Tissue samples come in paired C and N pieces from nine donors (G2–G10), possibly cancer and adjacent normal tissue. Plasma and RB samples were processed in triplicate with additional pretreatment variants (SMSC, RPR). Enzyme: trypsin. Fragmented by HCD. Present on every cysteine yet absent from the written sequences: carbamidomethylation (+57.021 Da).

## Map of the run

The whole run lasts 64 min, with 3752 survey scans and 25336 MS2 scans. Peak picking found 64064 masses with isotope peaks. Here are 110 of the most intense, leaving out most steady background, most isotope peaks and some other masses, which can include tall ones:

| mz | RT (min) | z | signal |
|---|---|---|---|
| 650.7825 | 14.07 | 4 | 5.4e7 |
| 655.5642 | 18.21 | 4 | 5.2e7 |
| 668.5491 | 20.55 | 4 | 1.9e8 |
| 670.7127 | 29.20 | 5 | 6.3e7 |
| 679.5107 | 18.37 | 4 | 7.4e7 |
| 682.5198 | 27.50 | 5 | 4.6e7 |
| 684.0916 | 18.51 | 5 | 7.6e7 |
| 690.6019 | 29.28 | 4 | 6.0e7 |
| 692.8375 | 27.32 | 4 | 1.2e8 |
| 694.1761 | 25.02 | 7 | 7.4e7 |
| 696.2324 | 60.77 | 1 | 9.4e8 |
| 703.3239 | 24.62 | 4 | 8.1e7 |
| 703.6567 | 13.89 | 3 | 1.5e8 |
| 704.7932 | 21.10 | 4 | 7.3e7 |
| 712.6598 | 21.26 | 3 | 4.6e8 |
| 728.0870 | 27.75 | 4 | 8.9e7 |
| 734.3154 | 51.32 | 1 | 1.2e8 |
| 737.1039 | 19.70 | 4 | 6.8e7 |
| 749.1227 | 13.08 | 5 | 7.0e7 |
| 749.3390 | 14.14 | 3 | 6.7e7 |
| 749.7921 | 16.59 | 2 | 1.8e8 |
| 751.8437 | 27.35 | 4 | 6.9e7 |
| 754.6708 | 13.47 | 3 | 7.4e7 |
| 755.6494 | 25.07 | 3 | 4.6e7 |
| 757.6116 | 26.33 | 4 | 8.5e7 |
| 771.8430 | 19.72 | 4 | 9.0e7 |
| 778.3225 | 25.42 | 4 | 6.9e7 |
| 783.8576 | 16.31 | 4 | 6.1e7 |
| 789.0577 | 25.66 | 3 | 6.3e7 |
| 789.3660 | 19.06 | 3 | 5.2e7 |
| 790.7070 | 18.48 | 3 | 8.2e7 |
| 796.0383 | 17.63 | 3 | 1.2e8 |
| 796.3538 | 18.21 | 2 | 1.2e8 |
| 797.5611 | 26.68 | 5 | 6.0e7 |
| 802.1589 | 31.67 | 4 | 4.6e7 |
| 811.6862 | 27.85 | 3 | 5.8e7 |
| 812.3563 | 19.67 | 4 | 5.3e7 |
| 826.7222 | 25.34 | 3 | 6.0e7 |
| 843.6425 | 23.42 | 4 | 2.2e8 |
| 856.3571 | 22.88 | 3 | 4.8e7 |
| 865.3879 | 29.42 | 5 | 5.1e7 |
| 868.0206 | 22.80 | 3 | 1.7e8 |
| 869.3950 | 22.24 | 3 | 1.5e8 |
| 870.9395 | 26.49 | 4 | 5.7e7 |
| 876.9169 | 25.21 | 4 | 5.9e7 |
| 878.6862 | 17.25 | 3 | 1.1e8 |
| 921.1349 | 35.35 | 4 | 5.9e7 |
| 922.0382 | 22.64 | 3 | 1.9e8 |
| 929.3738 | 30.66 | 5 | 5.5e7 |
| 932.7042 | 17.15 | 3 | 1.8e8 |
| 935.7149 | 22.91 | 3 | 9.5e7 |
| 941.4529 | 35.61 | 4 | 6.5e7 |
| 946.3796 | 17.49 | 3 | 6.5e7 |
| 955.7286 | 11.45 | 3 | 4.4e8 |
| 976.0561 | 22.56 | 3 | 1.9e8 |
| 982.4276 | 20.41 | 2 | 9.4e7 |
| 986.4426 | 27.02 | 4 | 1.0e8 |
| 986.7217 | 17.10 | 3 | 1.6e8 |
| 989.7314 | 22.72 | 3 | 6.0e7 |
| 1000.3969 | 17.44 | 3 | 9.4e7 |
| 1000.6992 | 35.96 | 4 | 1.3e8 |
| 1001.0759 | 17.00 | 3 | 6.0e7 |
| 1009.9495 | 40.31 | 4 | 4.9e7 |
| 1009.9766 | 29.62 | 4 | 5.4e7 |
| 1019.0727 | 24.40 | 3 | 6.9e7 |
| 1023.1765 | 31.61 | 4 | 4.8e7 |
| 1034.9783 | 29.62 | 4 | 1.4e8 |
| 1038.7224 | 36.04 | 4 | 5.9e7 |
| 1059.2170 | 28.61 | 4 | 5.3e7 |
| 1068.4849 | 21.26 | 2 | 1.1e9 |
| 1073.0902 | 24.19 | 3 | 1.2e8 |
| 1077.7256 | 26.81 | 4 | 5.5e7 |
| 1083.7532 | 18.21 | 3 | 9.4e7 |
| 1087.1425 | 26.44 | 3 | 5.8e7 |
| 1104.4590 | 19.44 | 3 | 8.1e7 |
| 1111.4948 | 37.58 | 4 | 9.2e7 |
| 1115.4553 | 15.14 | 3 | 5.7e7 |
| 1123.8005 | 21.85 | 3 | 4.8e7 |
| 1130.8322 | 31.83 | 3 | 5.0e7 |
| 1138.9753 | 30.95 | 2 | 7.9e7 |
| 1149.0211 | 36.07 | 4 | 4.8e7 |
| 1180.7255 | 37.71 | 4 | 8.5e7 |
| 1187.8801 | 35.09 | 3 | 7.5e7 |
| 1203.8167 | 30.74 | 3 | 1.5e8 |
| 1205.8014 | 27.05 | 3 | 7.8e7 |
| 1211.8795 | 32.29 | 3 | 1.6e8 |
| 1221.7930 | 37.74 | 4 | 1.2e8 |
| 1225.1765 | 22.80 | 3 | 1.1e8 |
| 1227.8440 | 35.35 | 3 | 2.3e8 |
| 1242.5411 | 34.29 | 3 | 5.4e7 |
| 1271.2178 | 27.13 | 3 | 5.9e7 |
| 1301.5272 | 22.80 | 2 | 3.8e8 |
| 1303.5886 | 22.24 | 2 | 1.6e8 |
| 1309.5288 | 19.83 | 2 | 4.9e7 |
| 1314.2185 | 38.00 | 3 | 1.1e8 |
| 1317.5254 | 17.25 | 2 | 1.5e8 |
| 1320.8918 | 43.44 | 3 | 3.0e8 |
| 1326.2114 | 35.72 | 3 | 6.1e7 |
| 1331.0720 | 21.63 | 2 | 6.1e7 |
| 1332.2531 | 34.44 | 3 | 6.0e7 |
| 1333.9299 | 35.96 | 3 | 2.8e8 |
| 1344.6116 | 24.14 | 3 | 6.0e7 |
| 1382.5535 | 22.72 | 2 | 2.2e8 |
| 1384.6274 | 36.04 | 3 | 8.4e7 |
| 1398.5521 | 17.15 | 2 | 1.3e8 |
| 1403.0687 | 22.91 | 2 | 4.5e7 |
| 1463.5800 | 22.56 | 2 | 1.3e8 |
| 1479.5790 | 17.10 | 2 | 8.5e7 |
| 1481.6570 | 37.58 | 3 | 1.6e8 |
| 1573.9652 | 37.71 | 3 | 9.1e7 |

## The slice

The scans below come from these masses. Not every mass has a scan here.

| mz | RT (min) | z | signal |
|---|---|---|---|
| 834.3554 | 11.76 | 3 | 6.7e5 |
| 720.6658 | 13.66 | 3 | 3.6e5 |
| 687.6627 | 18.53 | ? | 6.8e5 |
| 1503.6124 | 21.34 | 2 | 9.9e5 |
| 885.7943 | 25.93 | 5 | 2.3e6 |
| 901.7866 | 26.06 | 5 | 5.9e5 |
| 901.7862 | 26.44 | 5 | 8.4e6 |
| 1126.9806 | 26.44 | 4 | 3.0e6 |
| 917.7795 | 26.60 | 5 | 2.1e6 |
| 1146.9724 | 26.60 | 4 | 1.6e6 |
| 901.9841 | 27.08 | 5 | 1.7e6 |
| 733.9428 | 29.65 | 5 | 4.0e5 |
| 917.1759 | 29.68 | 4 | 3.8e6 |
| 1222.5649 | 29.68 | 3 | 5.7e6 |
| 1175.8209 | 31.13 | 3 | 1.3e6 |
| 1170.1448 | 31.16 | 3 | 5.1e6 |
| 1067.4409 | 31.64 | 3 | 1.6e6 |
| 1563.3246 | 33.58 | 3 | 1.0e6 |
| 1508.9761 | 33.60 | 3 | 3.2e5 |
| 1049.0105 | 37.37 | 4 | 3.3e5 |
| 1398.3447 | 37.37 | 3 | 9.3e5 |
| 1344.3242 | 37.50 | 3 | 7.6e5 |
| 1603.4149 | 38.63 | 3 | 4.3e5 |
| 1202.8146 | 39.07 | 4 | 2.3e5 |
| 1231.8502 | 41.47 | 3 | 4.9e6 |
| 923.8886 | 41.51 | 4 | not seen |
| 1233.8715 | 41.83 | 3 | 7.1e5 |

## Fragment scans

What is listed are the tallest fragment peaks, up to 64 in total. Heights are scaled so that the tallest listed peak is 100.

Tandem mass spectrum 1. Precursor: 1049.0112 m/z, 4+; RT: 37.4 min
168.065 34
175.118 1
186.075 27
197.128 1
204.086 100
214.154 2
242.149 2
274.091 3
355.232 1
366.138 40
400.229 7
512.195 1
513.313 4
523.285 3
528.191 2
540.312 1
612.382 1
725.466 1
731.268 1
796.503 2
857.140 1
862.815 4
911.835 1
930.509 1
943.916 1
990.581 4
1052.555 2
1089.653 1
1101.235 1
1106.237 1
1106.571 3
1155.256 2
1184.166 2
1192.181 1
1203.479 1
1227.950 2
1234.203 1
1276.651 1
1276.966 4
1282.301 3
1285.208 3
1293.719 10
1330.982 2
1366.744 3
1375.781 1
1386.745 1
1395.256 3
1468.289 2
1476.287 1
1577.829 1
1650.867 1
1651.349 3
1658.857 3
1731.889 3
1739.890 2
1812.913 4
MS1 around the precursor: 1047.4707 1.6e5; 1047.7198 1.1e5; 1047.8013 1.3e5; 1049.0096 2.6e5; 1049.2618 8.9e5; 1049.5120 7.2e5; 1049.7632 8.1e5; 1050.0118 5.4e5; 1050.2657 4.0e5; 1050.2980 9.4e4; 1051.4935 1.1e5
Possible identities:
1) QLINALQIN[Glycan:HexNAc5Hex4Fuc1]NTAVGHALVLPAGR [90%]
Matched peaks: 168.065 [HexNAc-2H2O oxonium]; 175.118 [y1]; 186.075 [HexNAc-H2O oxonium]; 204.086 [HexNAc oxonium]; 214.154 [a2]; 242.149 [b2]; 355.232 [b3]; 366.138 [HexHexNAc oxonium]; 400.229 [y4]; 512.195 [HexHexNAcFuc oxonium]; 513.313 [y5]; 523.285 [b5-NH3]; 528.191 [Hex2HexNAc oxonium]; 540.312 [b5]; 612.382 [y6]; 725.466 [y7]; 796.503 [y8]; 862.815 [Y1³⁺]; 930.509 [Y2³⁺]; 990.581 [y10]; 1089.653 [y11]; 1192.181 [Y0²⁺]; 1293.719 [Y1²⁺]; 1366.744 [Y1+Fuc²⁺]; 1375.781 [y14]; 1395.256 [Y2²⁺]; 1468.289 [Y2+Fuc²⁺]; 1476.287 [Y3²⁺]

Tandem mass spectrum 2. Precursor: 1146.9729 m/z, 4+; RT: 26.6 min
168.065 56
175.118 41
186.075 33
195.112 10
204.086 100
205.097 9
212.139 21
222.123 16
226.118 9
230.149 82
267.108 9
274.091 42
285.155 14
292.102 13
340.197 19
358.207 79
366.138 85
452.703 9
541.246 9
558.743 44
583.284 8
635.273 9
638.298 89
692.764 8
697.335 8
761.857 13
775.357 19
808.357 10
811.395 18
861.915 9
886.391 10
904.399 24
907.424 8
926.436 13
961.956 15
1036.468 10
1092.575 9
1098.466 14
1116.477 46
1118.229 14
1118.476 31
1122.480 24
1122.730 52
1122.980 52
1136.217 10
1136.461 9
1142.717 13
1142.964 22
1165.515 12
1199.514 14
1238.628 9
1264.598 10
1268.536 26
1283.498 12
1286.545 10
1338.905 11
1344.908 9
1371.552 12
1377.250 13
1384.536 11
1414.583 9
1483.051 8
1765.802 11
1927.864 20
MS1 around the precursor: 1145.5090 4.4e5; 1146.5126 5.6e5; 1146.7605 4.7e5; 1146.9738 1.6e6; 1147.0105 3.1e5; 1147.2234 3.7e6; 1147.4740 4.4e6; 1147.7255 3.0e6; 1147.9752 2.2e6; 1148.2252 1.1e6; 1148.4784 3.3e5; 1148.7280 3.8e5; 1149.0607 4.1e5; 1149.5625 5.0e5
Possible identities:
1) TKQPQENTTHVEEVTEAGDS[Phospho]EGEQSYFVST[Phospho]PDEHPGGHDR [35%]
2) TKQPQENTTHVEEVTEAGDSEGEQS[Phospho]YFVST[Phospho]PDEHPGGHDR [30%]
3) TKQPQENTTHVEEVTEAGDSEGEQSY[Phospho]FVST[Phospho]PDEHPGGHDR [10%]
4) TKQPQENTTHVEEVTEAGDS[Phospho]EGEQSYFVS[Phospho]TPDEHPGGHDR [5%]
5) another sequence or form [20%]
These differ only in where the modification sits.
Matched peaks under the best match: 175.118 [y1]; 212.139 [b2-H2O]; 226.118 [internal QP]; 230.149 [b2]; 267.108 [internal EH]; 340.197 [b3-H2O]; 358.207 [b3]; 452.703 [y8²⁺]; 541.246 [y5]; 558.743 [y10²⁺]; 583.284 [b10²⁺]; 638.298 [y6]; 692.764 [y12²⁺]; 697.335 [b12²⁺]; 761.857 [b13²⁺]; 775.357 [y7]; 811.395 [b14²⁺]; 861.915 [b15²⁺]; 886.391 [y8-H2O]; 904.399 [y8]; 926.436 [b16²⁺]; 961.956 [b17²⁺]; 1098.466 [y10-H2O]; 1116.477 [y10]; 1122.480 [p-H3PO4⁴⁺]; 1122.730 [p-H3PO4⁴⁺ 13C]; 1122.980 [p-H3PO4⁴⁺ 13C2]; 1142.717 [p-NH3⁴⁺]; 1142.964 [p-NH3⁴⁺ 13C]; 1199.514 [y11-H3PO4]; 1286.545 [y12-H3PO4]

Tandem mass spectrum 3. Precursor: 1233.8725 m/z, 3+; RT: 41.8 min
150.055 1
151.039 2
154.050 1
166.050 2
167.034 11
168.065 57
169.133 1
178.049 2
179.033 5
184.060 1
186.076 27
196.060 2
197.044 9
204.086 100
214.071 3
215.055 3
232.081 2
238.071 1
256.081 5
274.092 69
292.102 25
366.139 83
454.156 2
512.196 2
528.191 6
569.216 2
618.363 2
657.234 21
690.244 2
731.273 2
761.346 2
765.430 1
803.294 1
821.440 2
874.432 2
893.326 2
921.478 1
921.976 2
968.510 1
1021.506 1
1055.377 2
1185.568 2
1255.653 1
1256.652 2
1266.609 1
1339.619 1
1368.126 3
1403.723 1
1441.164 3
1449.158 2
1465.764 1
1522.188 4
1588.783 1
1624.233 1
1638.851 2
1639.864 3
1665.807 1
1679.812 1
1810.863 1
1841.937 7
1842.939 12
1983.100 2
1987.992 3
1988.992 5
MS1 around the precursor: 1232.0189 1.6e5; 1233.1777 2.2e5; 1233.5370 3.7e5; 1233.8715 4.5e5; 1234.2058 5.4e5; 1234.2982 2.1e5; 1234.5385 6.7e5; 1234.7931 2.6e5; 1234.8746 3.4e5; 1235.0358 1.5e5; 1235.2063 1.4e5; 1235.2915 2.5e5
Possible identities:
1) MTQESALIFPFLN[Glycan:HexNAc4Hex5Fuc1NeuAc1]K at M+1 [90%]
Matched peaks: 168.065 [HexNAc-2H2O oxonium]; 186.076 [HexNAc-H2O oxonium]; 204.086 [HexNAc oxonium]; 274.092 [NeuAc-H2O oxonium]; 292.102 [NeuAc oxonium]; 366.139 [HexHexNAc oxonium]; 512.196 [HexHexNAcFuc oxonium]; 528.191 [Hex2HexNAc oxonium]; 618.363 [y5]; 657.234 [HexHexNAcNeuAc oxonium]; 761.346 [b7]; 765.430 [y6]; 874.432 [b8]; 921.478 [Y1²⁺]; 921.976 [Y1²⁺ 13C]; 1021.506 [b9]; 1638.851 [Y0]; 1639.864 [Y0 13C]; 1841.937 [Y1]; 1842.939 [Y1 13C]; 1987.992 [Y1+Fuc]; 1988.992 [Y1+Fuc 13C]

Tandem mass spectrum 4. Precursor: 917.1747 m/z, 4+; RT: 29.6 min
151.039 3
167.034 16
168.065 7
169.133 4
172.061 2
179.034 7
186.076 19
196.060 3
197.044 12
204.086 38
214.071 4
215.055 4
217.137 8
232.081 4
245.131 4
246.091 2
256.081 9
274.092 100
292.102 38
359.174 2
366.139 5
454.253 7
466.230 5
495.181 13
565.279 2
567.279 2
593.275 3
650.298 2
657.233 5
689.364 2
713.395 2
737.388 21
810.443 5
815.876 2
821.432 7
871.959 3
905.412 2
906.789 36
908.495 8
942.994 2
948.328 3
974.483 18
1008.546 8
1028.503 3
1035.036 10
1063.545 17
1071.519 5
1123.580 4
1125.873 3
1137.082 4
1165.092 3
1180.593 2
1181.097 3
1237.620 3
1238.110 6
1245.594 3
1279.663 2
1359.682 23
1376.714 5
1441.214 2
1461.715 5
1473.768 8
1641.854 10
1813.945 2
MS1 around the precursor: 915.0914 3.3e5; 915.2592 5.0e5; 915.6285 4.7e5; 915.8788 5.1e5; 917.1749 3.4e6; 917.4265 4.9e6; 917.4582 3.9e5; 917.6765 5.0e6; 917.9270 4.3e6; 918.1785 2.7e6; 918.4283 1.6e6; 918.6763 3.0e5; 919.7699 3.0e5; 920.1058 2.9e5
Possible identities:
1) IMNSFGPSAATPAPPGVDTPPPSRPEK with O-linked sugar of composition HexNAc1Hex1NeuAc2 (+947.323 Da); the site is not settled [90%]
Matched peaks: 168.065 [HexNAc-2H2O oxonium]; 186.076 [HexNAc-H2O oxonium]; 204.086 [HexNAc oxonium]; 217.137 [a2]; 245.131 [b2]; 246.091 [internal MN]; 274.092 [NeuAc-H2O oxonium]; 292.102 [NeuAc oxonium]; 359.174 [b3]; 366.139 [HexHexNAc oxonium]; 454.253 [y8²⁺]; 466.230 [internal PPGVD]; 565.279 [a5]; 567.279 [internal PPGVDT]; 593.275 [b5]; 650.298 [b6]; 657.233 [HexHexNAcNeuAc oxonium]; 713.395 [y6]; 737.388 [y14²⁺]; 810.443 [y7]; 821.432 [y16²⁺]; 871.959 [y17²⁺]; 905.412 [b9]; 906.789 [Y0³⁺]; 942.994 [y19²⁺]; 974.483 [Y1³⁺]; 1008.546 [y9]; 1035.036 [y21²⁺]; 1063.545 [y22²⁺]; 1123.580 [y10]; 1137.082 [y23²⁺]; 1180.593 [y24²⁺]; 1181.097 [y24²⁺ 13C]; 1237.620 [y25²⁺]; 1245.594 [b13]; 1279.663 [y12]; 1359.682 [y13-NH3]; 1376.714 [y13]; 1473.768 [y14]; 1641.854 [y16]; 1813.945 [y18]

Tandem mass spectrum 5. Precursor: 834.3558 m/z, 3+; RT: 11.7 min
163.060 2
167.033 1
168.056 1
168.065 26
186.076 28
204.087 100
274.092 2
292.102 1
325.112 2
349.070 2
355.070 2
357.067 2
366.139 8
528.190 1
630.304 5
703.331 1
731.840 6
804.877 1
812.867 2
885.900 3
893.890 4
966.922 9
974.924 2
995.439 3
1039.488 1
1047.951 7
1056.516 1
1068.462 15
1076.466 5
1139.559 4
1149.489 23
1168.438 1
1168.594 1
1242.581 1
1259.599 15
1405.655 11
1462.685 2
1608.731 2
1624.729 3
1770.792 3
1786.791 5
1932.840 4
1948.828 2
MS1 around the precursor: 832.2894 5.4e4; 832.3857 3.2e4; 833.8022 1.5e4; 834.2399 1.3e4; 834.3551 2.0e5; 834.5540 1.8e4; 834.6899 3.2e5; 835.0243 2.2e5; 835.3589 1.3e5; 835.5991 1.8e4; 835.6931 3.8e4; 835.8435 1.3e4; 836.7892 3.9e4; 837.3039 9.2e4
Possible identities: not identified

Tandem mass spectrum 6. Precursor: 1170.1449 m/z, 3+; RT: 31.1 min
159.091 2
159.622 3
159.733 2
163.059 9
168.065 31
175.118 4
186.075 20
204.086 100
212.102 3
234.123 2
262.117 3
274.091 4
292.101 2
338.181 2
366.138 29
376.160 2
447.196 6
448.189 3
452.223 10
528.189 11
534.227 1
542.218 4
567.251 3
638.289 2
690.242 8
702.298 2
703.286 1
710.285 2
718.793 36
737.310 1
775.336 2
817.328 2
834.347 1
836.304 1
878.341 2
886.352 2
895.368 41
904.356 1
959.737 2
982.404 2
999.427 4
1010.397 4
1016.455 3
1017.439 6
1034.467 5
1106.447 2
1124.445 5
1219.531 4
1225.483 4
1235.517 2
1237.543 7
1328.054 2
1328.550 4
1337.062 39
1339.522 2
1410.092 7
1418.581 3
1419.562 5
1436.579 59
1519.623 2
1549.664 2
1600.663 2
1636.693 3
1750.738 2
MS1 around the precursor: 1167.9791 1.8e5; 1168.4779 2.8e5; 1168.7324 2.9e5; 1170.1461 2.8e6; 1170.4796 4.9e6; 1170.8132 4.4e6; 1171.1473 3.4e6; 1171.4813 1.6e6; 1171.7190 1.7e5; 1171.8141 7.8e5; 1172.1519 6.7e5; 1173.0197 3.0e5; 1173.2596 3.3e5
Possible identities:
1) NFNASWNSIPNTNDPCADNYR, glycosylated (about 1038 Da of glycan, composition uncertain) [90%]
Matched peaks: 159.091 [imm(W)]; 168.065 [HexNAc-2H2O oxonium]; 175.118 [y1]; 186.075 [HexNAc-H2O oxonium]; 204.086 [HexNAc oxonium]; 212.102 [internal PN]; 234.123 [a2]; 262.117 [b2]; 338.181 [y2]; 366.138 [HexHexNAc oxonium]; 376.160 [b3]; 447.196 [b4]; 448.189 [y7²⁺]; 452.223 [y3]; 528.189 [Hex2HexNAc oxonium]; 534.227 [b5]; 542.218 [internal PNTND]; 567.251 [y4]; 638.289 [y5]; 702.298 [b6-H2O]; 703.286 [b6-NH3]; 710.285 [y12-NH3²⁺]; 718.793 [y12²⁺]; 775.336 [y13²⁺]; 817.328 [b7-NH3]; 834.347 [b7]; 878.341 [y7-NH3]; 895.368 [y7]; 904.356 [b8-NH3]; 1010.397 [y8]; 1016.455 [b9-H2O]; 1017.439 [b9-NH3]; 1034.467 [b9]; 1124.445 [y9]; 1225.483 [y10]; 1235.517 [Y0²⁺]; 1337.062 [Y1²⁺]; 1339.522 [y11]; 1410.092 [Y1+Fuc²⁺]; 1418.581 [y12-H2O]; 1419.562 [y12-NH3]; 1436.579 [y12]; 1519.623 [Y3²⁺]; 1549.664 [y13]; 1600.663 [Y4²⁺]; 1636.693 [y14]; 1750.738 [y15]

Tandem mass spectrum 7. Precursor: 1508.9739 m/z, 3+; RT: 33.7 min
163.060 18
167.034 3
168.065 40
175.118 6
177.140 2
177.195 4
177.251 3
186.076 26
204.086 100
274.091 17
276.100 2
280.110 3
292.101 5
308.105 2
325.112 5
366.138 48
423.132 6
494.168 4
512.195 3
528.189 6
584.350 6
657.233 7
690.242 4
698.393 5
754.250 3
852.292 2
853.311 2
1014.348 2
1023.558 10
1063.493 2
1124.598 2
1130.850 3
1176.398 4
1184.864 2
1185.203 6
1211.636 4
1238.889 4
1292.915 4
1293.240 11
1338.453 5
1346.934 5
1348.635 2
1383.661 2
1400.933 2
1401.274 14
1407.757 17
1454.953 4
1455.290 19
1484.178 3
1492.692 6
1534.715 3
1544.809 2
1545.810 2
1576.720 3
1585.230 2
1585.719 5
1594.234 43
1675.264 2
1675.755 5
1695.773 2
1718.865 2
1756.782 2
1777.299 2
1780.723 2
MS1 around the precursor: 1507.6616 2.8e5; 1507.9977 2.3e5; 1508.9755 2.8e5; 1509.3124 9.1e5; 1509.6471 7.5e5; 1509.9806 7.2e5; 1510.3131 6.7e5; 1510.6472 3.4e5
Possible identities:
1) CFDAMEVDALNSSHPVSTPVENPAQIR carrying about 1541 Da of N-glycan of unsettled composition [90%]
Matched peaks: 168.065 [HexNAc-2H2O oxonium]; 175.118 [y1]; 186.076 [HexNAc-H2O oxonium]; 204.086 [HexNAc oxonium]; 280.110 [a2]; 308.105 [b2]; 366.138 [HexHexNAc oxonium]; 423.132 [b3]; 494.168 [b4]; 528.189 [Hex2HexNAc oxonium]; 584.350 [y5]; 698.393 [y6]; 754.250 [b6]; 853.311 [b7]; 1023.558 [y9]; 1124.598 [y10]; 1130.850 [Y2³⁺]; 1184.864 [Y3³⁺]; 1185.203 [Y3³⁺ 13C]; 1211.636 [y11]; 1238.889 [Y4³⁺]; 1292.915 [Y5³⁺]; 1293.240 [Y5³⁺ 13C]; 1407.757 [y13]; 1492.692 [Y0²⁺]; 1544.809 [y14]; 1545.810 [y14 13C]; 1594.234 [Y1²⁺]; 1695.773 [Y2²⁺]; 1718.865 [y16]

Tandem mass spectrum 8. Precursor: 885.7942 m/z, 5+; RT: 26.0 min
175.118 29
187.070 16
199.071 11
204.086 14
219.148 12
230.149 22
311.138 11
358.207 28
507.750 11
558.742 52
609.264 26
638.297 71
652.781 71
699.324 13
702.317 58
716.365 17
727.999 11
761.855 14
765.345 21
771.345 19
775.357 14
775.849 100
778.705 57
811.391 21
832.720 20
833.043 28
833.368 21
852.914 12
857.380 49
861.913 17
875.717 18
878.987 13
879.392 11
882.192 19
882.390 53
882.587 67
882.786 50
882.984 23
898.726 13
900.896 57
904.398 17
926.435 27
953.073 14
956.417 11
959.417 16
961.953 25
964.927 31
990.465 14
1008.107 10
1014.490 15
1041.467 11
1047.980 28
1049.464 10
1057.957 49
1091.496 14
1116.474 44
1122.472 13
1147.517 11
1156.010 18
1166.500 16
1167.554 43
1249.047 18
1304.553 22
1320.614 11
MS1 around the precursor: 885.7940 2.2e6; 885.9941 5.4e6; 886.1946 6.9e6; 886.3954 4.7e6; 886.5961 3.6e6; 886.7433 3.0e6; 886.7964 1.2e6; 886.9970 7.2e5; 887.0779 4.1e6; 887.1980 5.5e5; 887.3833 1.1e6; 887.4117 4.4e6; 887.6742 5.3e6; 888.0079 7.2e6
Possible identities:
1) TKQPQENTTHVEEVTEAGDSEGEQSYFVSTPDEHPGGHDR [99%]
Matched peaks: 175.118 [y1]; 187.070 [internal EG]; 230.149 [b2]; 311.138 [y6-NH3²⁺]; 358.207 [b3]; 558.742 [y10²⁺]; 609.264 [y11²⁺]; 638.297 [y6]; 652.781 [y12²⁺]; 702.317 [y13²⁺]; 727.999 [b20³⁺]; 761.855 [b13²⁺]; 775.357 [y7]; 775.849 [y14²⁺]; 811.391 [b14²⁺]; 852.914 [b15-H2O²⁺]; 857.380 [y15²⁺]; 861.913 [b15²⁺]; 875.717 [b24³⁺]; 882.192 [p-H2O⁵⁺]; 882.390 [p-NH3⁵⁺]; 882.587 [p-NH3⁵⁺ 13C]; 882.786 [p-NH3⁵⁺ 13C2]; 882.984 [p-NH3⁵⁺ 13C3]; 900.896 [y16²⁺]; 904.398 [y8]; 926.435 [b16²⁺]; 956.417 [y17-NH3²⁺]; 961.953 [b17²⁺]; 964.927 [y17²⁺]; 990.465 [b18²⁺]; 1008.107 [b27³⁺]; 1047.980 [b19²⁺]; 1057.957 [y19²⁺]; 1091.496 [b20²⁺]; 1116.474 [y10]; 1122.472 [y20²⁺]; 1156.010 [b21²⁺]; 1249.047 [b23²⁺]; 1304.553 [y12]

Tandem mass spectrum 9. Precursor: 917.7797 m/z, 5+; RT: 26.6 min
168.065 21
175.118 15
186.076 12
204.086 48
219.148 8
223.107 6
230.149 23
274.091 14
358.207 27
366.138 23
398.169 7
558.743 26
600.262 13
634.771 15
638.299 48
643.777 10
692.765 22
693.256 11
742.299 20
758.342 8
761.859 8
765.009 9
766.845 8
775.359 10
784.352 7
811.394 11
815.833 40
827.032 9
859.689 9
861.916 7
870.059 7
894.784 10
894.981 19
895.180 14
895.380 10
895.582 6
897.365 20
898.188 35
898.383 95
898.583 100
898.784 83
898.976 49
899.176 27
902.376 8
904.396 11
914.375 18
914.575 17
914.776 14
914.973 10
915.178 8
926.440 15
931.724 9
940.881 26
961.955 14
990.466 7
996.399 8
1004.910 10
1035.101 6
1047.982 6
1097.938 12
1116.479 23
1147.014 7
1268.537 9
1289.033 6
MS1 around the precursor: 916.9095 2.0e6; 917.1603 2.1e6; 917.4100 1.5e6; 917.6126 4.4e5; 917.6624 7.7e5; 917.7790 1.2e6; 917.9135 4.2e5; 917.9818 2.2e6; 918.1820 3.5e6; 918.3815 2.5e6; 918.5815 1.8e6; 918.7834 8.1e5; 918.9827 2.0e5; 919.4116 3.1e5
Compared with scan 8, the neutral mass is about 159.93 Da heavier. The peaks in common include scan 8's b18²⁺, b19²⁺, y1, y6, y7, y8, y10 and y10²⁺.
Possible identities:
1) TKQPQENTTHVEEVTEAGDS[Phospho]EGEQSYFVST[Phospho]PDEHPGGHDR [90%]
2) TKQPQENTTHVEEVTEAGDS[Phospho]EGEQSYFVS[Phospho]TPDEHPGGHDR [5%]
These differ only in where the modification sits.
Matched peaks under the best match: 175.118 [y1]; 230.149 [b2]; 358.207 [b3]; 398.169 [internal SYF]; 558.743 [y10²⁺]; 600.262 [y11-H3PO4²⁺]; 638.299 [y6]; 643.777 [y12-H3PO4²⁺]; 692.765 [y12²⁺]; 742.299 [y13²⁺]; 761.859 [b13²⁺]; 766.845 [y14-H3PO4²⁺]; 775.359 [y7]; 811.394 [b14²⁺]; 815.833 [y14²⁺]; 859.689 [b23³⁺]; 861.916 [b15²⁺]; 897.365 [y15²⁺]; 898.188 [p-H3PO4⁵⁺]; 898.383 [p-H3PO4⁵⁺ 13C]; 898.583 [p-H3PO4⁵⁺ 13C2]; 898.784 [p-H3PO4⁵⁺ 13C3]; 902.376 [b24³⁺]; 904.396 [y8]; 914.375 [p-NH3⁵⁺]; 914.575 [p-NH3⁵⁺ 13C]; 914.776 [p-NH3⁵⁺ 13C2]; 914.973 [p-NH3⁵⁺ 13C3]; 926.440 [b16²⁺]; 940.881 [y16²⁺]; 961.955 [b17²⁺]; 990.466 [b18²⁺]; 996.399 [y17-NH3²⁺]; 1004.910 [y17²⁺]; 1047.982 [b19²⁺]; 1097.938 [y19²⁺]; 1116.479 [y10]; 1147.014 [b21-H3PO4²⁺]; 1289.033 [b23²⁺]

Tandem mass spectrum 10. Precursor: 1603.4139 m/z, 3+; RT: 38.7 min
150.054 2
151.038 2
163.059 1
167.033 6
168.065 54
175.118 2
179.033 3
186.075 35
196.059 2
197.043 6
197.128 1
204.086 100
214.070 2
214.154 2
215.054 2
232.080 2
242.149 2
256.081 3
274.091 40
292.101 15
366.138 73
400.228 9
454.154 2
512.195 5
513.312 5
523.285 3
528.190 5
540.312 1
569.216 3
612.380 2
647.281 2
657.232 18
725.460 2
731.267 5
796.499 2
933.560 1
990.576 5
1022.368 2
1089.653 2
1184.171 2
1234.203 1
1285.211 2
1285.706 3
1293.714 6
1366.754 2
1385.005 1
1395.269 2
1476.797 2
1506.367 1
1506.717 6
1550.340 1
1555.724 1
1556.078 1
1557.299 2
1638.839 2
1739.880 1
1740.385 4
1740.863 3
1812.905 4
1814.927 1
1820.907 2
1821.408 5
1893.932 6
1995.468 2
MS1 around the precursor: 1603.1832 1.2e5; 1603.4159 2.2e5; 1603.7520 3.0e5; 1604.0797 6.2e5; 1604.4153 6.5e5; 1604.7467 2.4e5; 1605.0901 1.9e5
Possible identities:
1) QLINALQIN[Glycan:HexNAc5Hex6Fuc1NeuAc1]NTAVGHALVLPAGR [90%]
Matched peaks: 168.065 [HexNAc-2H2O oxonium]; 175.118 [y1]; 186.075 [HexNAc-H2O oxonium]; 204.086 [HexNAc oxonium]; 214.154 [a2]; 242.149 [b2]; 274.091 [NeuAc-H2O oxonium]; 292.101 [NeuAc oxonium]; 366.138 [HexHexNAc oxonium]; 400.228 [y4]; 512.195 [HexHexNAcFuc oxonium]; 513.312 [y5]; 523.285 [b5-NH3]; 528.190 [Hex2HexNAc oxonium]; 540.312 [b5]; 612.380 [y6]; 657.232 [HexHexNAcNeuAc oxonium]; 725.460 [y7]; 796.499 [y8]; 933.560 [y9]; 990.576 [y10]; 1089.653 [y11]; 1293.714 [Y1²⁺]; 1366.754 [Y1+Fuc²⁺]; 1557.299 [Y4²⁺]

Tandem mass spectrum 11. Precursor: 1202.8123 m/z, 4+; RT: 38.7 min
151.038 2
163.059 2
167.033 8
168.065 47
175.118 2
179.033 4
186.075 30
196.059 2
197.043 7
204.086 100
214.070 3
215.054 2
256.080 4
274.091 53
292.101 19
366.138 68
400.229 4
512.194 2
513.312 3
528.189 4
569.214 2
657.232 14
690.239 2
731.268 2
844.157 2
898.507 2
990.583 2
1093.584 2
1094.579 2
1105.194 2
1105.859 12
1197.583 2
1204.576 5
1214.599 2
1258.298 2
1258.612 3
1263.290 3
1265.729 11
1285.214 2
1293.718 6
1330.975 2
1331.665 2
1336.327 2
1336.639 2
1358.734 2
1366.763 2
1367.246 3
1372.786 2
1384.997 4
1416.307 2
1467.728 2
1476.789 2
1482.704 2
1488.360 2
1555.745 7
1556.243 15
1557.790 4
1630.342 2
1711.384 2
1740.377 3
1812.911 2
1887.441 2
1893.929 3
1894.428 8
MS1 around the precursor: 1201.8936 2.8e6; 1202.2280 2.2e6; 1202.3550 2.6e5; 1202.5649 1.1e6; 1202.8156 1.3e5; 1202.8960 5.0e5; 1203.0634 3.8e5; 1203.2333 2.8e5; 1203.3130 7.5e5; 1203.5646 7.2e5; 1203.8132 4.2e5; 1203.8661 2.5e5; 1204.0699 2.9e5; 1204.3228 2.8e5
Possible identities: none found

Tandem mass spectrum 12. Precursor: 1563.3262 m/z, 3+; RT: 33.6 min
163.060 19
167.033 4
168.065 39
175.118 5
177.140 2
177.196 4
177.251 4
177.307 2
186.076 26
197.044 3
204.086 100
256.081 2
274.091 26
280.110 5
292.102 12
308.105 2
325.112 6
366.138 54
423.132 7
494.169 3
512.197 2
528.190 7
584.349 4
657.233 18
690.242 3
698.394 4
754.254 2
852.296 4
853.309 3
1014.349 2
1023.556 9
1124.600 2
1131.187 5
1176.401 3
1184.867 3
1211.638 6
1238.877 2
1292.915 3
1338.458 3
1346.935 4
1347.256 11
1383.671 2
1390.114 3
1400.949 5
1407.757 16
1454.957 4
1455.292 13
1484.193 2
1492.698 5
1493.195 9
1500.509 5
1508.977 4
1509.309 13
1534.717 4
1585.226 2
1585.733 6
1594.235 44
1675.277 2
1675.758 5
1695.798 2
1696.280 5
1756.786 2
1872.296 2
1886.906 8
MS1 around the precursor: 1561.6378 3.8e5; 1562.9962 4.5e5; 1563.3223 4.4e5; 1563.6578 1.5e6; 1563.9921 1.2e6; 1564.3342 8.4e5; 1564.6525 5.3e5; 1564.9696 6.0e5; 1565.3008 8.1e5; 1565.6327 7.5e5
Possible identities:
1) CFDAMEVDALNSSHPVSTPVENPAQIR, glycosylated (about 1703 Da of glycan, composition uncertain), taking the precursor as the M+1 isotope peak [90%]
Matched peaks: 168.065 [HexNAc-2H2O oxonium]; 175.118 [y1]; 186.076 [HexNAc-H2O oxonium]; 204.086 [HexNAc oxonium]; 280.110 [a2]; 308.105 [b2]; 366.138 [HexHexNAc oxonium]; 423.132 [b3]; 494.169 [b4]; 528.190 [Hex2HexNAc oxonium]; 584.349 [y5]; 698.394 [y6]; 754.254 [b6]; 1023.556 [y9]; 1124.600 [y10]; 1184.867 [Y3³⁺]; 1211.638 [y11]; 1238.877 [Y4³⁺]; 1407.757 [y13]; 1492.698 [Y0²⁺]; 1493.195 [Y0²⁺ 13C]; 1594.235 [Y1²⁺]

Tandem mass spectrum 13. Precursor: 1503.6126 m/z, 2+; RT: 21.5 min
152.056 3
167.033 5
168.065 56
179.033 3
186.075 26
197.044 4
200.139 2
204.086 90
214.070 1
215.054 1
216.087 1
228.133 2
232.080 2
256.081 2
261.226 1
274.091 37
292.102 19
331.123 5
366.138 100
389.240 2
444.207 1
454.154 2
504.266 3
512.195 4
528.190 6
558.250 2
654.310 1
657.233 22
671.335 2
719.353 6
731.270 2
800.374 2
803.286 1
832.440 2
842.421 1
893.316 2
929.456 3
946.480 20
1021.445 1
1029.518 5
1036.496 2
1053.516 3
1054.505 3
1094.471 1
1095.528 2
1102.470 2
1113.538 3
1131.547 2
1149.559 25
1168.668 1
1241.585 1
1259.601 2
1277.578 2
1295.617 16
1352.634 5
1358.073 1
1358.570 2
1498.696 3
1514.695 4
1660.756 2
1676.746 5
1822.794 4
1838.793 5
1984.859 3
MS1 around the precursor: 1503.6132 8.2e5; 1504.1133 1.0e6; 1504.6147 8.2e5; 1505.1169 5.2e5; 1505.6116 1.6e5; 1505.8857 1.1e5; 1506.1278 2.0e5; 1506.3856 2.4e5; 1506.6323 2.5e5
Possible identities:
1) N[Glycan:HexNAc4Hex5Fuc1NeuAc1]ISQDLEK [90%]
Matched peaks: 168.065 [HexNAc-2H2O oxonium]; 186.075 [HexNAc-H2O oxonium]; 200.139 [a2]; 204.086 [HexNAc oxonium]; 228.133 [b2]; 274.091 [NeuAc-H2O oxonium]; 292.102 [NeuAc oxonium]; 331.123 [internal SQD]; 366.138 [HexHexNAc oxonium]; 389.240 [y3]; 444.207 [internal ISQD]; 504.266 [y4]; 512.195 [HexHexNAcFuc oxonium]; 528.190 [Hex2HexNAc oxonium]; 558.250 [b5]; 654.310 [b6-NH3]; 657.233 [HexHexNAcNeuAc oxonium]; 671.335 [b6]; 719.353 [y6]; 800.374 [b7]; 832.440 [y7]; 946.480 [Y0]; 1149.559 [Y1]; 1295.617 [Y1+Fuc]; 1352.634 [Y2]; 1498.696 [Y2+Fuc]; 1514.695 [Y3]; 1676.746 [Y4]; 1838.793 [Y5]

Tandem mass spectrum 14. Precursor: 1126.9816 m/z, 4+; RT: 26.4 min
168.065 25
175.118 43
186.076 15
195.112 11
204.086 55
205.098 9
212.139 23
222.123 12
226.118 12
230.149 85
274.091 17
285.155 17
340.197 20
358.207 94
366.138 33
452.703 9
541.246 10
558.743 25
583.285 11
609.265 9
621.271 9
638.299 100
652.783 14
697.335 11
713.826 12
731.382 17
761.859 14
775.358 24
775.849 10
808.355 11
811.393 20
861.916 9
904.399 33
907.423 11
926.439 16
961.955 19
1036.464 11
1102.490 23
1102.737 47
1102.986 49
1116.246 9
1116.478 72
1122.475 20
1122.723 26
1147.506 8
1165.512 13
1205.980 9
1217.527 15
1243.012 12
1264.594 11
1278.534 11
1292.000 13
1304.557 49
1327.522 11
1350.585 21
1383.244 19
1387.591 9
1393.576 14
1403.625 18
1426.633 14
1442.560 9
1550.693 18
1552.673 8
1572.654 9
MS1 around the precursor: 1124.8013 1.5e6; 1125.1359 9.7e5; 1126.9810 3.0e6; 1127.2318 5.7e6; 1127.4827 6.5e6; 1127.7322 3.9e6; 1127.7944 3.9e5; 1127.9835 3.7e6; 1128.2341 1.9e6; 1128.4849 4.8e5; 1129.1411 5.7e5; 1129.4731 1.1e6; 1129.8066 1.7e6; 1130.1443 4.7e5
Compared with scan 9, this peptide measures about 79.96 Da lighter. The peaks in common include that scan's b16²⁺, b17²⁺, y1, y6, y7, y8, y10 and y10²⁺. Shifted by that mass, divided by the ion's charge: that scan's y12²⁺ to 652.783, y14²⁺ to 775.849.
Possible identities:
1) TKQPQENTTHVEEVTEAGDS[Phospho]EGEQSYFVSTPDEHPGGHDR [85%]
2) TKQPQENTTHVEEVTEAGDSEGEQS[Phospho]YFVSTPDEHPGGHDR [10%]
These differ only in where the modification sits.
Matched peaks under the best match: 175.118 [y1]; 205.098 [y3-H2O²⁺]; 212.139 [b2-H2O]; 226.118 [internal QP]; 230.149 [b2]; 340.197 [b3-H2O]; 358.207 [b3]; 452.703 [y8²⁺]; 541.246 [y5]; 558.743 [y10²⁺]; 583.285 [b10²⁺]; 609.265 [y11²⁺]; 621.271 [y6-NH3]; 638.299 [y6]; 652.783 [y12²⁺]; 697.335 [b12²⁺]; 761.859 [b13²⁺]; 775.358 [y7]; 775.849 [y14²⁺]; 811.393 [b14²⁺]; 861.916 [b15²⁺]; 904.399 [y8]; 926.439 [b16²⁺]; 961.955 [b17²⁺]; 1102.490 [p-H3PO4⁴⁺]; 1102.737 [p-H3PO4⁴⁺ 13C]; 1102.986 [p-H3PO4⁴⁺ 13C2]; 1116.478 [y10]; 1122.475 [y20²⁺]; 1122.723 [p-NH3⁴⁺]; 1205.980 [y21²⁺]; 1217.527 [y11]; 1243.012 [y23-H3PO4²⁺]; 1278.534 [y24-H3PO4²⁺]; 1292.000 [y23²⁺]; 1304.557 [y12]; 1327.522 [y24²⁺]; 1383.244 [y37³⁺]; 1393.576 [y26-H3PO4²⁺]; 1403.625 [y13]; 1442.560 [y26²⁺]; 1550.693 [y14]

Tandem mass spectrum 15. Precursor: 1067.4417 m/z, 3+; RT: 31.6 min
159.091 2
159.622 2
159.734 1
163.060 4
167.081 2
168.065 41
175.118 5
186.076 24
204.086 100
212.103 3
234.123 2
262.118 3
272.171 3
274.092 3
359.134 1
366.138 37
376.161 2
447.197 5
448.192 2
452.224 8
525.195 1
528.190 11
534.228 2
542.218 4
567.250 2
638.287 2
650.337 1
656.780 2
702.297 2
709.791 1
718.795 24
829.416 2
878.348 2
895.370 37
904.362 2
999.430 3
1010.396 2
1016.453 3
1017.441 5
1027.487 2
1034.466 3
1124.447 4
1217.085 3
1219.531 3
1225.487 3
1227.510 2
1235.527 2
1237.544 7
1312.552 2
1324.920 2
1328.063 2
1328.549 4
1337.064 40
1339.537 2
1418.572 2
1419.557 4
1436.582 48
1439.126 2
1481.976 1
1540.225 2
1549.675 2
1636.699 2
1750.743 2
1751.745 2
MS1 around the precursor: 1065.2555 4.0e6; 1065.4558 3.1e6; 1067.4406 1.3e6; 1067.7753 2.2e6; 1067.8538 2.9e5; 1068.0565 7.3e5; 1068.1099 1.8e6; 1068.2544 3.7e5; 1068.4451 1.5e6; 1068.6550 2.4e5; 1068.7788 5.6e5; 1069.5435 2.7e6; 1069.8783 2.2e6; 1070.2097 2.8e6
Possible identities:
1) NFNASWNSIPNTNDPCADNYR, glycosylated (about 730 Da of glycan, composition uncertain) [90%]
Matched peaks: 159.091 [imm(W)]; 168.065 [HexNAc-2H2O oxonium]; 175.118 [y1]; 186.076 [HexNAc-H2O oxonium]; 204.086 [HexNAc oxonium]; 212.103 [internal PN]; 234.123 [a2]; 262.118 [b2]; 359.134 [b3-NH3]; 366.138 [HexHexNAc oxonium]; 376.161 [b3]; 447.197 [b4]; 448.192 [y7²⁺]; 452.224 [y3]; 528.190 [Hex2HexNAc oxonium]; 534.228 [b5]; 542.218 [internal PNTND]; 567.250 [y4]; 638.287 [y5]; 702.297 [b6-H2O]; 709.791 [y12-H2O²⁺]; 718.795 [y12²⁺]; 878.348 [y7-NH3]; 895.370 [y7]; 904.362 [b8-NH3]; 1010.396 [y8]; 1016.453 [b9-H2O]; 1017.441 [b9-NH3]; 1034.466 [b9]; 1124.447 [y9]; 1225.487 [y10]; 1235.527 [Y0²⁺]; 1337.064 [Y1²⁺]; 1339.537 [y11]; 1418.572 [y12-H2O]; 1419.557 [y12-NH3]; 1436.582 [y12]; 1549.675 [y13]; 1636.699 [y14]; 1750.743 [y15]; 1751.745 [y15 13C]

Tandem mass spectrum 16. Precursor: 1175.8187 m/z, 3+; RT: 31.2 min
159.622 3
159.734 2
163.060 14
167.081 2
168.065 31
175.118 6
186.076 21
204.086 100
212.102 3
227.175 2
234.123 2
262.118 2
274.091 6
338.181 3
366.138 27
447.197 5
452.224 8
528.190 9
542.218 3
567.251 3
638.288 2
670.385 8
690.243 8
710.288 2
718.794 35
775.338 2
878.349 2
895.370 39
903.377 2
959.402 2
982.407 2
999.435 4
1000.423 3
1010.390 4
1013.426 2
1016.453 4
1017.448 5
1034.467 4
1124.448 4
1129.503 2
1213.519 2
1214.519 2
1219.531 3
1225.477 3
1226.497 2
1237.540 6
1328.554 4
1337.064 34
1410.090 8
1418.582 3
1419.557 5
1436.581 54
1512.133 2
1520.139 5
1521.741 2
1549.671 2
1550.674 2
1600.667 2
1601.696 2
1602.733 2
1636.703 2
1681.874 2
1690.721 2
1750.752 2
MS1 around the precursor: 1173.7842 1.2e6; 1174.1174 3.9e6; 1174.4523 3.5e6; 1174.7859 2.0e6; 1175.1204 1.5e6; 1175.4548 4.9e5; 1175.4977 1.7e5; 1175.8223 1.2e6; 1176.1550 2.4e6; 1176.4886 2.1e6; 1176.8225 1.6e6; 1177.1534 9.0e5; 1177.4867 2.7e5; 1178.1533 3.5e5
Possible identities:
1) NFNASWNSIPNTNDPCADNYR with an N-glycan of about 1054 Da, composition not settled, taking the precursor as the M+1 isotope peak [90%]
Matched peaks: 168.065 [HexNAc-2H2O oxonium]; 175.118 [y1]; 186.076 [HexNAc-H2O oxonium]; 204.086 [HexNAc oxonium]; 212.102 [internal PN]; 234.123 [a2]; 262.118 [b2]; 338.181 [y2]; 366.138 [HexHexNAc oxonium]; 447.197 [b4]; 452.224 [y3]; 528.190 [Hex2HexNAc oxonium]; 542.218 [internal PNTND]; 567.251 [y4]; 638.288 [y5]; 710.288 [y12-NH3²⁺]; 718.794 [y12²⁺]; 775.338 [y13²⁺]; 878.349 [y7-NH3]; 895.370 [y7]; 903.377 [b8-H2O]; 959.402 [Y2³⁺]; 1010.390 [y8]; 1013.426 [Y3³⁺]; 1016.453 [b9-H2O]; 1017.448 [b9-NH3]; 1034.467 [b9]; 1124.448 [y9]; 1225.477 [y10]; 1337.064 [Y1²⁺]; 1418.582 [y12-H2O]; 1419.557 [y12-NH3]; 1436.581 [y12]; 1549.671 [y13]; 1550.674 [y13 13C]; 1600.667 [Y4²⁺]; 1636.703 [y14]; 1750.752 [y15]

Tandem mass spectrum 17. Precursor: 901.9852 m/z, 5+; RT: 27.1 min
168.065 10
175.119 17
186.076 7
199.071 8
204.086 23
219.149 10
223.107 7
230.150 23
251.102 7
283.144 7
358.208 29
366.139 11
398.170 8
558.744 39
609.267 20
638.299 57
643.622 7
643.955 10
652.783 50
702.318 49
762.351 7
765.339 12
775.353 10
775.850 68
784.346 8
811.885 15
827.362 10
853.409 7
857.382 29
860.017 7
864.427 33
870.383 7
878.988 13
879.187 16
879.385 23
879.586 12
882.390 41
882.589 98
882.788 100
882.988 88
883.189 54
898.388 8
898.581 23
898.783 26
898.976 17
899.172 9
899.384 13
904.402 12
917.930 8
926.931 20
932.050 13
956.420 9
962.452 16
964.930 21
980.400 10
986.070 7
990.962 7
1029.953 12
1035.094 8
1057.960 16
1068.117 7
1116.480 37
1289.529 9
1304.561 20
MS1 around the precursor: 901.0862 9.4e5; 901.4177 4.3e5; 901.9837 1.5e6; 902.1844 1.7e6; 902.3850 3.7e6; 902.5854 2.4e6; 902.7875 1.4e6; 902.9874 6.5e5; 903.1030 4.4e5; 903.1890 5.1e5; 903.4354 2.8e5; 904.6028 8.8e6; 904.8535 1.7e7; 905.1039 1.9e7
Against scan 14, this peptide measures about 0.99 Da heavier. Recurring here: that scan's y7, y8, y10, y10²⁺, y11²⁺, y12, y12²⁺ and y14²⁺.
Possible identities:
1) TKQPQEN[Deamidated]T[Phospho]THVEEVTEAGDSEGEQSYFVSTPDEHPGGHDR [60%]
2) TKQPQ[Deamidated]ENT[Phospho]THVEEVTEAGDSEGEQSYFVSTPDEHPGGHDR [15%]
3) another sequence or form [25%]
Matched peaks under the best match: 175.119 [y1]; 223.107 [internal SY-CO]; 230.150 [b2]; 251.102 [internal SY]; 358.208 [b3]; 398.170 [internal SYF]; 558.744 [y10²⁺]; 609.267 [y11²⁺]; 638.299 [y6]; 643.622 [y17³⁺]; 643.955 [y17³⁺ 13C]; 652.783 [y12²⁺]; 702.318 [y13²⁺]; 775.353 [y7]; 775.850 [y14²⁺]; 853.409 [b15-H3PO4²⁺]; 857.382 [y15²⁺]; 860.017 [b23³⁺]; 882.390 [p-H3PO4⁵⁺]; 882.589 [p-H3PO4⁵⁺ 13C]; 882.788 [p-H3PO4⁵⁺ 13C2]; 882.988 [p-H3PO4⁵⁺ 13C3]; 898.388 [p-H2O⁵⁺]; 898.581 [p-NH3⁵⁺]; 898.783 [p-NH3⁵⁺ 13C]; 898.976 [p-NH3⁵⁺ 13C2]; 899.172 [p-NH3⁵⁺ 13C3]; 904.402 [y8]; 917.930 [b16-H3PO4²⁺]; 956.420 [y17-NH3²⁺]; 964.930 [y17²⁺]; 986.070 [b26³⁺]; 1035.094 [b27³⁺]; 1057.960 [y19²⁺]; 1068.117 [b28³⁺]; 1116.480 [y10]; 1289.529 [b23²⁺]; 1304.561 [y12]

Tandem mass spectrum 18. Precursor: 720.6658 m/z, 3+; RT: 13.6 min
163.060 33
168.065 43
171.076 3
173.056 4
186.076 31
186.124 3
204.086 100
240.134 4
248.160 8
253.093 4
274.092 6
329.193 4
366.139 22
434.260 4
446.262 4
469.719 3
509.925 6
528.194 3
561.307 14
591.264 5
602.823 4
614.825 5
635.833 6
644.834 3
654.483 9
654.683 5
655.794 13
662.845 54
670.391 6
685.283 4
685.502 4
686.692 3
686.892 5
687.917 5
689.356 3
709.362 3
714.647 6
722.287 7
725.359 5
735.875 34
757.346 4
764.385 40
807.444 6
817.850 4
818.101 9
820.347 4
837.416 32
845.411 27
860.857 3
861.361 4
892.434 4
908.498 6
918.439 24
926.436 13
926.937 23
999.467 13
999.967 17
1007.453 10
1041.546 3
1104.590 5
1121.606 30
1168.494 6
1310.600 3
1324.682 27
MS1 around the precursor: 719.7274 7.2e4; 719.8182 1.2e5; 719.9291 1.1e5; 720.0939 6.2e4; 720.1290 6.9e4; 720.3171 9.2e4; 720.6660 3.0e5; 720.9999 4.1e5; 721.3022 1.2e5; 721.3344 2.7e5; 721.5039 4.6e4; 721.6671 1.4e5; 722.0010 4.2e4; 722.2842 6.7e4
Possible identities:
1) NVTHHVSVTK, glycosylated (about 1038 Da of glycan, composition uncertain) [90%]
Matched peaks: 168.065 [HexNAc-2H2O oxonium]; 186.076 [HexNAc-H2O oxonium]; 186.124 [a2]; 204.086 [HexNAc oxonium]; 248.160 [y2]; 366.139 [HexHexNAc oxonium]; 434.260 [y4]; 509.925 [Y2³⁺]; 528.194 [Hex2HexNAc oxonium]; 561.307 [Y0²⁺]; 662.845 [Y1²⁺]; 670.391 [y6]; 735.875 [Y1+Fuc²⁺]; 764.385 [Y2²⁺]; 807.444 [y7]; 837.416 [Y2+Fuc²⁺]; 845.411 [Y3²⁺]; 908.498 [y8]; 926.436 [Y4²⁺]; 926.937 [Y4²⁺ 13C]; 1007.453 [Y5²⁺]; 1121.606 [Y0]; 1324.682 [Y1]

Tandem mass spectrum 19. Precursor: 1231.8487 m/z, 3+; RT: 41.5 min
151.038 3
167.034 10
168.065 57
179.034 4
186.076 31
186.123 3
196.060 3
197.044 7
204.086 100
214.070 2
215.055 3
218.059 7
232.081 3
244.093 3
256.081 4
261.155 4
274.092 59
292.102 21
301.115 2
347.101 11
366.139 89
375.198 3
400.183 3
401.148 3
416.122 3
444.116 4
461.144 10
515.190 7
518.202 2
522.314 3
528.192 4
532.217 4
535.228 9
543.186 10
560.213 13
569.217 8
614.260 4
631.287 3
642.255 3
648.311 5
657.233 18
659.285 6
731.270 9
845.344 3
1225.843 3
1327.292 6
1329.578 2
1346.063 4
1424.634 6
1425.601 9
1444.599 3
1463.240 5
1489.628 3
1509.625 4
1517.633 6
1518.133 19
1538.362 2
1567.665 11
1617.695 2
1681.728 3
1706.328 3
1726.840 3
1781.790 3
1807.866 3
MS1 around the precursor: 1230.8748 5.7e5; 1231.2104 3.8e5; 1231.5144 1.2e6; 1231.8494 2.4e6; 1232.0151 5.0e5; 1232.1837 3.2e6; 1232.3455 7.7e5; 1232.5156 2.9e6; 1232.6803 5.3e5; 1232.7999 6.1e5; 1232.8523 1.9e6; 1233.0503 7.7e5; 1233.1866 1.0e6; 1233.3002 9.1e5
Possible identities:
1) CGENVVGEGTGCTAMDQ[Deamidated]VFHVDCFTCIICNNK [60%]
2) CGENVVGEGTGCTAMDQVFHVDCFTCIICNNK at M+1 [10%]
3) another sequence or form [30%]
The extra dalton could be deamidation or an isotope peak.
Matched peaks under the best match: 218.059 [b2]; 244.093 [internal GEG]; 261.155 [y2]; 301.115 [internal GEN]; 347.101 [b3]; 375.198 [y3]; 400.183 [internal GENV]; 444.116 [b4-NH3]; 461.144 [b4]; 518.202 [y4-NH3]; 532.217 [a5]; 535.228 [y4]; 543.186 [b5-NH3]; 560.213 [b5]; 631.287 [y5-NH3]; 642.255 [b6-NH3]; 648.311 [y5]; 659.285 [b6]; 845.344 [b8]; 1225.843 [p-H2O³⁺]; 1329.578 [y10]; 1346.063 [y22²⁺]; 1444.599 [y11]; 1518.133 [y26²⁺]; 1567.665 [y27²⁺]

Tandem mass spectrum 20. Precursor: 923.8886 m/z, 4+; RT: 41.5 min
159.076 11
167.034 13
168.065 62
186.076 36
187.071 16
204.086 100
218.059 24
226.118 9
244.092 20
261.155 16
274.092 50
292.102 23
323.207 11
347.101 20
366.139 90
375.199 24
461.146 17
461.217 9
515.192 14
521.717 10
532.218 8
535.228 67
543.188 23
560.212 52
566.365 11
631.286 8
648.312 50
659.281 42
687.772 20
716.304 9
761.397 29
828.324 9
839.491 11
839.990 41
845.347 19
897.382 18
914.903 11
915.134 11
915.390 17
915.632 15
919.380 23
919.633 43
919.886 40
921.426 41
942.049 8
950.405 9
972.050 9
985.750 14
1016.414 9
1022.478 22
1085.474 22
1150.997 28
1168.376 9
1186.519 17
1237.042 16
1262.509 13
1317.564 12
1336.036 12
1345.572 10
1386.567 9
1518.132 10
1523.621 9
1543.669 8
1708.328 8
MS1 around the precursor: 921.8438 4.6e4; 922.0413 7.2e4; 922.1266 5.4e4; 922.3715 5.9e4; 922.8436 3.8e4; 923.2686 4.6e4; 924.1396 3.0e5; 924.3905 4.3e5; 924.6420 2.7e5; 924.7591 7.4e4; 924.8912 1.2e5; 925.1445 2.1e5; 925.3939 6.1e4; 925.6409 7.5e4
Possible identities:
1) CGENVVGEGTGCTAMDQVFHVDCFTCIICNNK [99%]
Matched peaks: 159.076 [internal GT]; 187.071 [internal GE]; 218.059 [b2]; 244.092 [internal EN]; 261.155 [y2]; 347.101 [b3]; 375.199 [y3]; 461.146 [b4]; 461.217 [y7²⁺]; 532.218 [a5]; 535.228 [y4]; 543.188 [b5-NH3]; 560.212 [b5]; 631.286 [y5-NH3]; 648.312 [y5]; 659.281 [b6]; 716.304 [b7]; 761.397 [y6]; 828.324 [b8-NH3]; 845.347 [b8]; 897.382 [y22³⁺]; 919.380 [p-H2O⁴⁺]; 919.633 [p-NH3⁴⁺]; 919.886 [p-NH3⁴⁺ 13C]; 921.426 [y7]; 1022.478 [y8]; 1085.474 [y17²⁺]; 1150.997 [y18²⁺]; 1186.519 [y19²⁺]; 1237.042 [y20²⁺]; 1262.509 [b23²⁺]; 1336.036 [b24²⁺]; 1345.572 [y22²⁺]; 1386.567 [b25²⁺]; 1543.669 [y12]

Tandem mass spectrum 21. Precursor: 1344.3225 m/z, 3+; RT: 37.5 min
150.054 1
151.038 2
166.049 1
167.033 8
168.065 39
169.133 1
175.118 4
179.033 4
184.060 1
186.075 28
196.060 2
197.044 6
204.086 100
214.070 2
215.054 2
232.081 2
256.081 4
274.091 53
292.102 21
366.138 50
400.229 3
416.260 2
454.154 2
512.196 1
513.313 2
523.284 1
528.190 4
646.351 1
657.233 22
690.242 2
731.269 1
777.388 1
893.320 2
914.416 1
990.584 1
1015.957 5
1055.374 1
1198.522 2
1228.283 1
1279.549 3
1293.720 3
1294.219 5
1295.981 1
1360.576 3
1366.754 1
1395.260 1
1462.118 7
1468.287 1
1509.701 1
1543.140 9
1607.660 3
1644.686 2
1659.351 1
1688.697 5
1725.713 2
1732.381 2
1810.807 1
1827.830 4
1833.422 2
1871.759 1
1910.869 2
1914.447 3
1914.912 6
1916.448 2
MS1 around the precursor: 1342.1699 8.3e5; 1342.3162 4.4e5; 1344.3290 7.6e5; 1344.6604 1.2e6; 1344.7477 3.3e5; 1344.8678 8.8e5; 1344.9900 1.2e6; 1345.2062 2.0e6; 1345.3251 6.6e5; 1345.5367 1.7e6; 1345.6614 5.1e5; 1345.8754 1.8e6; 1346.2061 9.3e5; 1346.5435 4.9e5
Possible identities: no confident match

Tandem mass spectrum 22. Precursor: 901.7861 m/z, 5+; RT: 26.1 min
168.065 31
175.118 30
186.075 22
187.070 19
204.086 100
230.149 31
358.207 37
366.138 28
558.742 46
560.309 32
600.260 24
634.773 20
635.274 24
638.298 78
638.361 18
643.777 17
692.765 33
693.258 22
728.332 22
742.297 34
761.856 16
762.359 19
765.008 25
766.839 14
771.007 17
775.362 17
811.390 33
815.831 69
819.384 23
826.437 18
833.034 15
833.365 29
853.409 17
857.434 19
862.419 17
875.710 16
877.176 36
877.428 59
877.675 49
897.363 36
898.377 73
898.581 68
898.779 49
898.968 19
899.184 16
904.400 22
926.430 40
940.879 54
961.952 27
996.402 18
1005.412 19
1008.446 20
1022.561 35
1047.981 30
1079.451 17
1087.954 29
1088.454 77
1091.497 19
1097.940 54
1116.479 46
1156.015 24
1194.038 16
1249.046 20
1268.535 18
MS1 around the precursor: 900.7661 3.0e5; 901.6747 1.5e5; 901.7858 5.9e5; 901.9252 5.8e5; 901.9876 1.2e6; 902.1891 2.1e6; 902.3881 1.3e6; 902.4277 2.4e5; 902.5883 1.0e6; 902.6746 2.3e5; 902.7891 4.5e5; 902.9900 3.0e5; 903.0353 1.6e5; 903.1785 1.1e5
Same neutral mass as scan 14, at another charge and at about the same time. A modification may sit on another residue here, which would move the fragments between the two sites. The peaks in common include that scan's b16²⁺, b17²⁺, y1, y6, y7, y8, y10 and y10²⁺.
Possible identities:
1) TKQPQENTTHVEEVTEAGDSEGEQSYFVST[Phospho]PDEHPGGHDR [90%]
2) TKQPQENTTHVEEVTEAGDSEGEQSYFVS[Phospho]TPDEHPGGHDR [5%]
These differ only in where the modification sits.
Matched peaks under the best match: 175.118 [y1]; 187.070 [internal EG]; 230.149 [b2]; 358.207 [b3]; 558.742 [y10²⁺]; 600.260 [y11-H3PO4²⁺]; 638.298 [y6]; 643.777 [y12-H3PO4²⁺]; 692.765 [y12²⁺]; 742.297 [y13²⁺]; 761.856 [b13²⁺]; 762.359 [b13²⁺ 13C]; 766.839 [y14-H3PO4²⁺]; 771.007 [b21³⁺]; 775.362 [y7]; 811.390 [b14²⁺]; 815.831 [y14²⁺]; 833.034 [b23³⁺]; 833.365 [b23³⁺ 13C]; 853.409 [b15-NH3²⁺]; 897.363 [y15²⁺]; 898.377 [p-NH3⁵⁺]; 898.581 [p-NH3⁵⁺ 13C]; 898.779 [p-NH3⁵⁺ 13C2]; 904.400 [y8]; 926.430 [b16²⁺]; 940.879 [y16²⁺]; 961.952 [b17²⁺]; 996.402 [y17-NH3²⁺]; 1047.981 [b19²⁺]; 1091.497 [b20²⁺]; 1097.940 [y19²⁺]; 1116.479 [y10]; 1156.015 [b21²⁺]; 1249.046 [b23²⁺]

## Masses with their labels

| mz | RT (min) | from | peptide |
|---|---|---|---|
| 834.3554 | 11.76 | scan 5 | unassigned |
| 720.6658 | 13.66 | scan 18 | NVTHHVSVTK with an N-glycan of about 1038 Da, composition not settled |
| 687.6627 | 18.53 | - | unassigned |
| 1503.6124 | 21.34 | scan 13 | N[Glycan:HexNAc4Hex5Fuc1NeuAc1]ISQDLEK |
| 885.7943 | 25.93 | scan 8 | TKQPQENTTHVEEVTEAGDSEGEQSYFVSTPDEHPGGHDR |
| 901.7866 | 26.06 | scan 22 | TKQPQENTTHVEEVTEAGDSEGEQSYFVST[Phospho]PDEHPGGHDR (site uncertain) |
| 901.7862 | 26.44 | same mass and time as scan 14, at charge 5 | TKQPQENTTHVEEVTEAGDS[Phospho]EGEQSYFVSTPDEHPGGHDR (site uncertain) |
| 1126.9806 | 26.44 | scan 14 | TKQPQENTTHVEEVTEAGDS[Phospho]EGEQSYFVSTPDEHPGGHDR (site uncertain) |
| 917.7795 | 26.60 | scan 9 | TKQPQENTTHVEEVTEAGDS[Phospho]EGEQSYFVST[Phospho]PDEHPGGHDR (site uncertain) |
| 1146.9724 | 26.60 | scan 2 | TKQPQENTTHVEEVTEAGDS[Phospho]EGEQSYFVST[Phospho]PDEHPGGHDR (only a guess) |
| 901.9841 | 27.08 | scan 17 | TKQPQEN[Deamidated]T[Phospho]THVEEVTEAGDSEGEQSYFVSTPDEHPGGHDR (uncertain) |
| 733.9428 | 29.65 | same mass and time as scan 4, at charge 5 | IMNSFGPSAATPAPPGVDTPPPSRPEK, carrying O-linked sugar of composition HexNAc1Hex1NeuAc2 (+947.323 Da) at an undetermined site |
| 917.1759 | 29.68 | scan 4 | IMNSFGPSAATPAPPGVDTPPPSRPEK and O-linked sugar of composition HexNAc1Hex1NeuAc2 (+947.323 Da), position not fixed by the fragments |
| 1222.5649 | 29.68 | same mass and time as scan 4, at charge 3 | IMNSFGPSAATPAPPGVDTPPPSRPEK and O-linked sugar of composition HexNAc1Hex1NeuAc2 (+947.323 Da), position not fixed by the fragments |
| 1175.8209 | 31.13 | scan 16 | NFNASWNSIPNTNDPCADNYR, glycosylated (about 1054 Da of glycan, composition uncertain), taking the precursor as the M+1 isotope peak |
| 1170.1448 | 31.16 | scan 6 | NFNASWNSIPNTNDPCADNYR plus an N-glycan near 1038 Da; its composition is open |
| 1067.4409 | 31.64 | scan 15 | NFNASWNSIPNTNDPCADNYR, glycosylated (about 730 Da of glycan, composition uncertain) |
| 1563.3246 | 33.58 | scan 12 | CFDAMEVDALNSSHPVSTPVENPAQIR, glycosylated (about 1703 Da of glycan, composition uncertain), taking the precursor as the M+1 isotope peak |
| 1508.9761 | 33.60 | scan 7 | CFDAMEVDALNSSHPVSTPVENPAQIR, glycosylated (about 1541 Da of glycan, composition uncertain) |
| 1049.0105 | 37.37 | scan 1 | QLINALQIN[Glycan:HexNAc5Hex4Fuc1]NTAVGHALVLPAGR |
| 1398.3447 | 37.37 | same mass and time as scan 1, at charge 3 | QLINALQIN[Glycan:HexNAc5Hex4Fuc1]NTAVGHALVLPAGR |
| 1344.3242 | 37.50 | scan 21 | unassigned |
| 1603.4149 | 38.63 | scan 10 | QLINALQIN[Glycan:HexNAc5Hex6Fuc1NeuAc1]NTAVGHALVLPAGR |
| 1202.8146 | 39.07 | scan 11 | unassigned |
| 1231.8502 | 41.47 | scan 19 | CGENVVGEGTGCTAMDQ[Deamidated]VFHVDCFTCIICNNK (uncertain) |
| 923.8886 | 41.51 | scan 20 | CGENVVGEGTGCTAMDQVFHVDCFTCIICNNK |
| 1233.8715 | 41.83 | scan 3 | MTQESALIFPFLN[Glycan:HexNAc4Hex5Fuc1NeuAc1]K at M+1 |